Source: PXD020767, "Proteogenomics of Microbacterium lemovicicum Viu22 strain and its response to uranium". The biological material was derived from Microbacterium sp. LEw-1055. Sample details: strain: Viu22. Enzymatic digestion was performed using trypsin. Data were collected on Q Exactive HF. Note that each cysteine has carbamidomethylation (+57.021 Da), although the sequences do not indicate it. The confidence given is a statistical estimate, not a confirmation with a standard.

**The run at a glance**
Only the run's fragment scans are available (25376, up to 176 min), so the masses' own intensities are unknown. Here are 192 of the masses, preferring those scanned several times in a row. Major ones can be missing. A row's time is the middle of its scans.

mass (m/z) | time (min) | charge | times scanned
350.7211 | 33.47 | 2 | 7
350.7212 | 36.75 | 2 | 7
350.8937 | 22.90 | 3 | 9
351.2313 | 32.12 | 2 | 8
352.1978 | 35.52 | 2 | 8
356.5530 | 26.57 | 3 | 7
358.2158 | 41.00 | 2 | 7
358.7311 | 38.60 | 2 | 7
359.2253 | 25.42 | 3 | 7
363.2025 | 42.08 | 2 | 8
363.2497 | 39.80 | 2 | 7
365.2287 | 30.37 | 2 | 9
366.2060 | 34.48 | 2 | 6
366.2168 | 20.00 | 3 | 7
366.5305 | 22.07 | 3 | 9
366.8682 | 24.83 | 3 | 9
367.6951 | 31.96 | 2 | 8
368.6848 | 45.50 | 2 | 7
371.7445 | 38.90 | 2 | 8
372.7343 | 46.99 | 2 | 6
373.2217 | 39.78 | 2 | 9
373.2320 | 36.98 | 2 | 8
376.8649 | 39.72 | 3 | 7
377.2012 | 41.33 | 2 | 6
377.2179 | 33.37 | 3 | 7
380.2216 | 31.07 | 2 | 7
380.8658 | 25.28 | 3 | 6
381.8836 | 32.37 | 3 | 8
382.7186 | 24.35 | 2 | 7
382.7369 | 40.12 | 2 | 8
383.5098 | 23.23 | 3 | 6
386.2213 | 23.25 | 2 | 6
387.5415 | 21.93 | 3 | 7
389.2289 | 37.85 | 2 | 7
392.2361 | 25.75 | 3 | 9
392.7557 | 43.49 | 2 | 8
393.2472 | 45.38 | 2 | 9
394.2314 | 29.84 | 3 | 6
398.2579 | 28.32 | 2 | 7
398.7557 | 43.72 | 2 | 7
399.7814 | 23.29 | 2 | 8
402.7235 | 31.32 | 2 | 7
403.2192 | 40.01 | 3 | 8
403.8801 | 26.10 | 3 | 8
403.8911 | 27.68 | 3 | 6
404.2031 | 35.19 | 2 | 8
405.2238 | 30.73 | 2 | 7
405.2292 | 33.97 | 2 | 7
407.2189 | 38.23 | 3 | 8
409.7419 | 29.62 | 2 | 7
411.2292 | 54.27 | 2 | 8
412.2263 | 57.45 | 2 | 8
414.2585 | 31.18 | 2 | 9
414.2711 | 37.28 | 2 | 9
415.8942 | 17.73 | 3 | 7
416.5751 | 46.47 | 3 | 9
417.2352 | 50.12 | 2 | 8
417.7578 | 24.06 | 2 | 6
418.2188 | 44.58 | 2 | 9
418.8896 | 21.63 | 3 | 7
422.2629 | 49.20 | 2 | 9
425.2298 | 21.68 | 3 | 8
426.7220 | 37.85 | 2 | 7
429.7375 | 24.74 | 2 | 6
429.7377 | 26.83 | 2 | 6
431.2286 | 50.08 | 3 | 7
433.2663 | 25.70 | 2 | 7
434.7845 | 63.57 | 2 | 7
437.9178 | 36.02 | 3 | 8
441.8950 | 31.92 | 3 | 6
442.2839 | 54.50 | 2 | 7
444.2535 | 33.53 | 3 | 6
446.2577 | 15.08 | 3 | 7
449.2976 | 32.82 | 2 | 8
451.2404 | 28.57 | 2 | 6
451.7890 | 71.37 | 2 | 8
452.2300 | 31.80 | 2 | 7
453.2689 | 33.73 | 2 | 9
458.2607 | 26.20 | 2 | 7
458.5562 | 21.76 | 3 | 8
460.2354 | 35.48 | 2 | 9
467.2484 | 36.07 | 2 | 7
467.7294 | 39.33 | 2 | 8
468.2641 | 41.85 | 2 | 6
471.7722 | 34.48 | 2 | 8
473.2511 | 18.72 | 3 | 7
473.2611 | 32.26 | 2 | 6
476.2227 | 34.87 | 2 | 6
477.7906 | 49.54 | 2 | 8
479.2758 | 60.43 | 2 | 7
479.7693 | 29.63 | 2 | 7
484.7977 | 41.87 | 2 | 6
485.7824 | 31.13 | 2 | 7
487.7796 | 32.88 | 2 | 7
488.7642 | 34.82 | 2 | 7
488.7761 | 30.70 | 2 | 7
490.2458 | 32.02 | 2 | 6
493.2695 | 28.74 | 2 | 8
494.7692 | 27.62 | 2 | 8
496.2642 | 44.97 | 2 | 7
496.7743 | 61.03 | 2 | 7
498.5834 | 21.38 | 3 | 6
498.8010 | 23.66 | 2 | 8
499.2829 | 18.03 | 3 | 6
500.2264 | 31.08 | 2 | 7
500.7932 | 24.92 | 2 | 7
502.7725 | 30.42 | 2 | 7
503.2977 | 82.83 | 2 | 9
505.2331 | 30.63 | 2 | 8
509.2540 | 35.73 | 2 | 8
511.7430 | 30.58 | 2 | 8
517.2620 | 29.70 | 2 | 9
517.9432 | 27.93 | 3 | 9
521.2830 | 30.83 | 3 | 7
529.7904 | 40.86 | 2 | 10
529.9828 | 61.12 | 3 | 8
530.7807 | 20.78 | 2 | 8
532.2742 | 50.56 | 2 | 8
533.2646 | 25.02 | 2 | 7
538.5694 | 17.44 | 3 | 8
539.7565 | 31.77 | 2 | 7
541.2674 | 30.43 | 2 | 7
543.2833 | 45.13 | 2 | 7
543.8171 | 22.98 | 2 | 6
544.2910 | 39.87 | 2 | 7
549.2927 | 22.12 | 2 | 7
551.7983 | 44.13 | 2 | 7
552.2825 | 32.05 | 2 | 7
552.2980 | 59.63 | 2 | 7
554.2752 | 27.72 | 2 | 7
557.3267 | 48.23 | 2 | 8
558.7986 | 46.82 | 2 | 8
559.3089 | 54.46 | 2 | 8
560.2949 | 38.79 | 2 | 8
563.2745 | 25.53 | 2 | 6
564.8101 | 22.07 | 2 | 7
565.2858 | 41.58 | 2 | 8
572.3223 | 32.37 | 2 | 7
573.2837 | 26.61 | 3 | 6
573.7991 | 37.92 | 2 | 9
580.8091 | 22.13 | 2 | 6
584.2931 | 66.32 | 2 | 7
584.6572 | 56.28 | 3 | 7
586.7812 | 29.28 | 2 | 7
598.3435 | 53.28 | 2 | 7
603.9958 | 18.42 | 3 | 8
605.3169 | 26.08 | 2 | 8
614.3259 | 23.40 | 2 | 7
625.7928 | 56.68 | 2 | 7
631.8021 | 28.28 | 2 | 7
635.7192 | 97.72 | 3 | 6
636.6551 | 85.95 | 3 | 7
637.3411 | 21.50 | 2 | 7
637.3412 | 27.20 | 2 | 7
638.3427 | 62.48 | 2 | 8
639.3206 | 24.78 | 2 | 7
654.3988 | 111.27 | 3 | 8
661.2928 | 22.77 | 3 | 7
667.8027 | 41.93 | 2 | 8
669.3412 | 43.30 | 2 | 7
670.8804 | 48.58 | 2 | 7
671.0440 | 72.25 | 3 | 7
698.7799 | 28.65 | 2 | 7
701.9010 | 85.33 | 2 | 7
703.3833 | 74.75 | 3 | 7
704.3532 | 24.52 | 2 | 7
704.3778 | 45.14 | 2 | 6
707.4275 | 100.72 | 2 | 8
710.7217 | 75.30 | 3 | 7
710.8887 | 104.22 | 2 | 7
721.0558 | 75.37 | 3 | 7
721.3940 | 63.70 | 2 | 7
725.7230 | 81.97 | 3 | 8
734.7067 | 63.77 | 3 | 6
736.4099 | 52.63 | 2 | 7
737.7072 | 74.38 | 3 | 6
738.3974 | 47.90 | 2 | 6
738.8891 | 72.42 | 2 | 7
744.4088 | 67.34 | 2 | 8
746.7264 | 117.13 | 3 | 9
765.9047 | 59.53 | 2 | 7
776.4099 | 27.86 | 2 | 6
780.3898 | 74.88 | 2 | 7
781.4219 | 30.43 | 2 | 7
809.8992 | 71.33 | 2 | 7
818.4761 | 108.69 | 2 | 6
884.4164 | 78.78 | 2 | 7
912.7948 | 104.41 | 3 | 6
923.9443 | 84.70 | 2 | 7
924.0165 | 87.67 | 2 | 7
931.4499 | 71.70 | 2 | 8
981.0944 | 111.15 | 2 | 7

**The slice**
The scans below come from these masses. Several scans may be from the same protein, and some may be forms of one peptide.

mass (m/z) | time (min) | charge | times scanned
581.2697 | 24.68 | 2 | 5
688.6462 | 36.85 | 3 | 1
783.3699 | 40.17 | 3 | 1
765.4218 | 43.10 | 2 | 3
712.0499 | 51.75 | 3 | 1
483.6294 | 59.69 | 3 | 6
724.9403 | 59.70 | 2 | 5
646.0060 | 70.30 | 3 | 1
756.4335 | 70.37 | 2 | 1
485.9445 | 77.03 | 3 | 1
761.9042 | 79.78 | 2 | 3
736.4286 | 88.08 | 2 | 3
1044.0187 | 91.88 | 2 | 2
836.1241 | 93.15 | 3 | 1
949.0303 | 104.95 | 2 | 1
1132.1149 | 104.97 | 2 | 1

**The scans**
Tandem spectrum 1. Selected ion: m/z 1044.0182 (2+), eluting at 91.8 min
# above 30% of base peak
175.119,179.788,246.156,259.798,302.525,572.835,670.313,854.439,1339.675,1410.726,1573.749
Leading candidate: VGEDLYAGTDVILATGSYSR
How sure: 90%
Assigned peaks:
y13 1339.675
y14 1410.726
y8 854.439
y1 175.119
y6 670.313

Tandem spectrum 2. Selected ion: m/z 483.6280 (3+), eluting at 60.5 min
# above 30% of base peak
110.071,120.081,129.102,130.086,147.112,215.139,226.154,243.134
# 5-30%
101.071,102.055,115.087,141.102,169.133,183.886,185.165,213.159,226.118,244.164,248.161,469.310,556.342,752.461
Leading candidate: IELVLEPVSPKPK
How sure: 99%
Assigned peaks:
y1-H2O 129.102
b2 243.134
a2 215.139
y1 147.112
y1-NH3 130.086
y2-H2O 226.154
imm. E 102.055
y2 244.164
y7 752.461
y5 556.342
y4 469.310

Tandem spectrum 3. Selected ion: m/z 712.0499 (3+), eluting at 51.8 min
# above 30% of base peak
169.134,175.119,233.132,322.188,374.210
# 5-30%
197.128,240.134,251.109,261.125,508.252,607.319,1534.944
Leading candidate: M[Oxidation]LIAQRPTLTEEKVGEFR
How sure: 90%
Source protein: a variant or close relative of DNA-directed RNA polymerase subunit alpha (NMQ05_14460, A0ACD4B485, Microbacterium maritypicum)
Assigned peaks:
a2 233.132
y2 322.188
y1 175.119
b3 374.210
b2 261.125
y4 508.252
y5 607.319
b2-CH4SO 197.128

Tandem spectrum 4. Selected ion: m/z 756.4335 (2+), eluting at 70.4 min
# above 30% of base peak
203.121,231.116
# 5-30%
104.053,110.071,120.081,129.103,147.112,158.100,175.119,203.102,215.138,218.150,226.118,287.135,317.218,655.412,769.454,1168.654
Leading candidate: MVLTGQINPQLVAK
How sure: 99%
Source protein: Acetylglutamate kinase (argB, A0A4Y3QHS0, Microbacterium testaceum)
Assigned peaks:
a2 203.121
b2 231.116
y6 655.412
imm. M 104.053
internal-LT 215.138
y2 218.150
y1 147.112
y1-H2O 129.103
y7 769.454
internal-PQ 226.118
y11 1168.654
internal-TGQ 287.135
y3 317.218

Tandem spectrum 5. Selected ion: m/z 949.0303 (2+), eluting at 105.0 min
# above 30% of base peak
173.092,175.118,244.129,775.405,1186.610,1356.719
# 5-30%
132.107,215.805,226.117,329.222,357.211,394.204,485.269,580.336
Leading candidate: TAAILAGLPQSVPGFAIDR
How sure: 90%
Assigned peaks:
y11 1186.610
b3 244.129
y7 775.405
y1 175.118
b2 173.092
y13 1356.719
b4 357.211
b7-H2O 580.336
b3-H2O 226.117

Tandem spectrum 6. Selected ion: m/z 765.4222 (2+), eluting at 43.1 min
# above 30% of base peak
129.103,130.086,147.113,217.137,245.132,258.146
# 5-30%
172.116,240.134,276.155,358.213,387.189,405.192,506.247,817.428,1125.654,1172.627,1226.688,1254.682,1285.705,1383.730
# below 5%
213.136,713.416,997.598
Leading candidate: MLIAQRPTLTEEK
How sure: 99%
Source protein: DNA-directed RNA polymerase subunit alpha (NMQ05_14460, A0ACD4B485, Microbacterium maritypicum)
Assigned peaks:
a2 217.137
b2 245.132
y1 147.113
y1-H2O 129.103
y2-H2O 258.146
y1-NH3 130.086
y2 276.155
y10 1172.627
y11 1285.705
b11 1254.682
b3 358.213
y3-H2O 387.189
y4 506.247
b12 1383.730
b10 1125.654
a11 1226.688
y7 817.428
y3 405.192
b6 713.416

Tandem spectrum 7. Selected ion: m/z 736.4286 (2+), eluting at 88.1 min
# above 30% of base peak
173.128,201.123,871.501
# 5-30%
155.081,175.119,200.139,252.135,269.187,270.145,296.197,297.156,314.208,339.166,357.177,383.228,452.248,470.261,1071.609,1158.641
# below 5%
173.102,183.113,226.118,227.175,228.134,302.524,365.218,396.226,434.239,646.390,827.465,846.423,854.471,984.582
Leading candidate: SLLSSIPGAAVTSIR
How sure: 99%
Source protein: a variant or close relative of DNA-directed RNA polymerase subunit alpha (NMQ05_14460, A0ACD4B485, Microbacterium maritypicum)
Assigned peaks:
y9 871.501
b2 201.123
a2 173.128
b3 314.208
y1 175.119
y12 1158.641
b4-H2O 383.228
b3-H2O 296.197
y11 1071.609
internal-PGAA 297.156
b5-H2O 470.261
internal-PG 155.081
b2-H2O 183.113
internal-PGA 226.118
y10 984.582
internal-PGAAV 396.226
y9-NH3 854.471
y6 646.390
internal-LL 227.175

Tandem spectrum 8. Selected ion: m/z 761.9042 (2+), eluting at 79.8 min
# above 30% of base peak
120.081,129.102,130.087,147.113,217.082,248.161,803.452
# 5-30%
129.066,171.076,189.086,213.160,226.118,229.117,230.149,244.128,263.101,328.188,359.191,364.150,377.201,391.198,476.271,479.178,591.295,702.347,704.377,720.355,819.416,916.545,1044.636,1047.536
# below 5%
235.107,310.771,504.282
Leading candidate: TDFDKLVLDVETK
How sure: 99%
Source protein: DNA-directed RNA polymerase subunit alpha (NMQ05_14460, A0ACD4B485, Microbacterium maritypicum)
Assigned peaks:
y1-H2O 129.102
imm. F 120.081
y2 248.161
b2 217.082
y1 147.113
y1-NH3 130.087
y7 803.452
y8 916.545
y3-H2O 359.191
y6 704.377
y4 476.271
y5 591.295
internal-DK 244.128
b6 720.355
b4 479.178
a2 189.086
y2-H2O 230.149
b6-H2O 702.347
internal-DF 263.101
b3 364.150
internal-LD 229.117
internal-FDK 391.198
b9 1047.536
y3 377.201
internal-VLD 328.188
internal-LV 213.160
y9 1044.636
b7 819.416
internal-DF-CO 235.107
internal-FDKL 504.282

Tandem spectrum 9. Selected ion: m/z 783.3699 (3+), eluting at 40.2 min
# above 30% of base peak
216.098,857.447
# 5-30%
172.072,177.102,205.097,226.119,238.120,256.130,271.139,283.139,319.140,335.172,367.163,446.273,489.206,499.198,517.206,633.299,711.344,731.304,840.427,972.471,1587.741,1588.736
Leading candidate: SAGFGNVQPGTCTVDPNAEGNKK
How sure: 90%
Assigned peaks:
y8 857.447
b3 216.098
internal-GF-CO 177.102
y4 446.273
internal-QP 226.119
internal-GN 172.072
y9 972.471
internal-GF 205.097
y15 13C 1588.736
internal-QPG 283.139
b6-NH3 517.206
internal-GNV 271.139
y15 1587.741
b7 633.299
y8-NH3 840.427
internal-PGT 256.130
internal-FGN 319.140
internal-PGT-H2O 238.120

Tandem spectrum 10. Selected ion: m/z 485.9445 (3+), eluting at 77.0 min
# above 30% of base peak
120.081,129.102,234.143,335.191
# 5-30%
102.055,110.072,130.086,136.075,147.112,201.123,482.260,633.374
Leading candidate: VPHSVLVEIFTSK
How sure: 65%
Other candidates: VPHSVLVELFTSK - 25%
Source protein: Acetylglutamate kinase (argB, A0A4Y3QHS0, Microbacterium testaceum)
Assigned peaks for the first candidate:
imm. F 120.081
y1-H2O 129.102
y2 234.143
y3 335.191
y4 482.260
y1 147.112
y1-NH3 130.086
imm. H 110.072
b6 633.374
imm. E 102.055

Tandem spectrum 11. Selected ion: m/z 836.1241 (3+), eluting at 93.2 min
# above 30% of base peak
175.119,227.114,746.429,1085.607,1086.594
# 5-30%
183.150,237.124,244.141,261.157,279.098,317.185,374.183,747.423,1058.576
Leading candidate: SRFIIEPLEPGFGYTIGNALRR
How sure: 60%
Other candidates: something unlisted - 40%
Source protein: DNA-directed RNA polymerase subunit alpha (NMQ05_14460, A0ACD4B485, Microbacterium maritypicum), if the peptide is right
Assigned peaks:
y1 175.119
b6 746.429
b9 1085.607
b2-NH3 227.114
b3-NH3 374.183
b2 244.141
y19^2 1058.576

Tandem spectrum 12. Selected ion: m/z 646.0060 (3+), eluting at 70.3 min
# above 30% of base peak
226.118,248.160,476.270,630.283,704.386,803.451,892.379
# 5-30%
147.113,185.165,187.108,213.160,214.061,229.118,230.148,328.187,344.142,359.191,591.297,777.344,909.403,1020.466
Against scan 8, this peptide measures about 413.20 Da heavier. Recurring here: scan 8's y1, y2, y4, y5, y6 and y7. Shifted by that mass: scan 8's b2 to 630.283 (b6 here), b3 to 777.344 (b7 here), b4 to 892.379 (b8 here).
Leading candidate: AGERTDFDKLVLDVETK
How sure: 99%
Source protein: DNA-directed RNA polymerase subunit alpha (NMQ05_14460, A0ACD4B485, Microbacterium maritypicum)
Assigned peaks:
b8 892.379
y2 248.160
b6 630.283
y6 704.386
y7 803.451
y4 476.270
internal-VLD 328.187
y3-H2O 359.191
b9 1020.466
y1 147.113
internal-LV-CO 185.165
b7 777.344
y5 591.297
internal-DVE 344.142
internal-LV 213.160
y2-H2O 230.148
internal-LD 229.118

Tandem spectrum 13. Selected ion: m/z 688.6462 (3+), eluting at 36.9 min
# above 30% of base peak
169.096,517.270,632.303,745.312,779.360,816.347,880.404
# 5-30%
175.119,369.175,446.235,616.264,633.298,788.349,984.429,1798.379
Leading candidate: ASRADDEAPAAETFDASPSR
How sure: 99%
Assigned peaks:
b8 816.347
y5 517.270
y7 779.360
internal-AP 169.096
y6 632.303
b7 745.312
y8 880.404
b10 984.429
y1 175.119
y4 446.235
b6 616.264
a8 788.349
internal-EAPA 369.175

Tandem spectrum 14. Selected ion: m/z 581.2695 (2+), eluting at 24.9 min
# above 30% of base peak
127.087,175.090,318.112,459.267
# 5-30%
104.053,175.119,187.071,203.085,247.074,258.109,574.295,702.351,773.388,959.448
Leading candidate: AMDAAQDAGVGR
How sure: 99%
Assigned peaks:
a2 175.090
b3 318.112
y5 459.267
b2 203.085
y1 175.119
y8 773.388
imm. M 104.053
y10 959.448
y6 574.295
y7 702.351
internal-MD 247.074
internal-DAA 258.109
internal-DA 187.071

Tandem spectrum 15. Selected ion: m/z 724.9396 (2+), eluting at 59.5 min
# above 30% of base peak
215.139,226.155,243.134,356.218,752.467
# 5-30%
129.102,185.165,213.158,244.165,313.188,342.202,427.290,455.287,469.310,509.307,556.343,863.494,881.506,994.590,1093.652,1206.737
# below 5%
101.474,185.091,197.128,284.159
Same neutral mass as scan 2, at another charge. The peaks in common include that scan's b2, y2, y4, y5 and y7.
Leading candidate: IELVLEPVSPKPK
How sure: 99%
Assigned peaks:
b2 243.134
b3 356.218
y7 752.467
y2-H2O 226.155
a2 215.139
y9 994.590
y4 469.310
internal-LV-CO 185.165
y2 244.165
internal-LV 213.158
y1-H2O 129.102
internal-SPK 313.188
y8 881.506
internal-ELV 342.202
b4 455.287
y10 1093.652
y5 556.343
internal-PVSPK 509.307
a4 427.290
y8-H2O 863.494
y11 1206.737
internal-PV 197.128
internal-PVS 284.159
internal-SP 185.091

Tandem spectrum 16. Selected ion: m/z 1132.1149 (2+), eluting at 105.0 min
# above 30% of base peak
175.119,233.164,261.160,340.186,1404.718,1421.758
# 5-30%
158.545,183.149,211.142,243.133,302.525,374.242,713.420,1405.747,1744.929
Leading candidate: FIIEPLEPGFGYTIGNALRR
How sure: 90%
Source protein: DNA-directed RNA polymerase subunit alpha (NMQ05_14460, A0ACD4B485, Microbacterium maritypicum)
Assigned peaks:
b2 261.160
y1 175.119
a2 233.164
y13-NH3 1404.718
y13 1421.758
internal-IEP 340.186
internal-IE 243.133
b3 374.242
internal-PL 211.142
b6 713.420
internal-PL-CO 183.149

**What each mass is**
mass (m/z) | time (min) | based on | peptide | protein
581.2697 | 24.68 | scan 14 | AMDAAQDAGVGR | -
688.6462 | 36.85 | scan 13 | ASRADDEAPAAETFDASPSR | -
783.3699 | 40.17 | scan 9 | SAGFGNVQPGTCTVDPNAEGNKK | -
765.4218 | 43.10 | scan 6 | MLIAQRPTLTEEK | DNA-directed RNA polymerase subunit alpha (A0ACD4B485)
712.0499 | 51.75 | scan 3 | M[Oxidation]LIAQRPTLTEEKVGEFR | a variant or close relative of DNA-directed RNA polymerase subunit alpha (A0ACD4B485)
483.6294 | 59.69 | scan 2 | IELVLEPVSPKPK | -
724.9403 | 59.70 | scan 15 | IELVLEPVSPKPK | -
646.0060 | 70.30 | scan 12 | AGERTDFDKLVLDVETK | DNA-directed RNA polymerase subunit alpha (A0ACD4B485)
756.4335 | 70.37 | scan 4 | MVLTGQINPQLVAK | argB
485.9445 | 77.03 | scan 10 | VPHSVLVEIFTSK (I or L uncertain) | argB
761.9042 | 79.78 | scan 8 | TDFDKLVLDVETK | DNA-directed RNA polymerase subunit alpha (A0ACD4B485)
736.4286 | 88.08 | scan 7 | SLLSSIPGAAVTSIR | a variant or close relative of DNA-directed RNA polymerase subunit alpha (A0ACD4B485)
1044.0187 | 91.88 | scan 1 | VGEDLYAGTDVILATGSYSR | -
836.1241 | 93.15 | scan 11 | SRFIIEPLEPGFGYTIGNALRR (uncertain) | DNA-directed RNA polymerase subunit alpha (A0ACD4B485), if the peptide is right
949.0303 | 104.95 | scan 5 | TAAILAGLPQSVPGFAIDR | -
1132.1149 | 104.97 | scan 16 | FIIEPLEPGFGYTIGNALRR | DNA-directed RNA polymerase subunit alpha (A0ACD4B485)

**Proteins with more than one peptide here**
- Scans 3, 6, 7, 8, 12 and 16: 6 peptides of DNA-directed RNA polymerase subunit alpha (NMQ05_14460, A0ACD4B485, Microbacterium maritypicum) or of its close relatives. Scan 11 may belong here too.
- Scans 4 and 10: 2 peptides of Acetylglutamate kinase (argB, A0A4Y3QHS0, Microbacterium testaceum). These scans cover residues 108-121 and 280-292 of its 300 residues.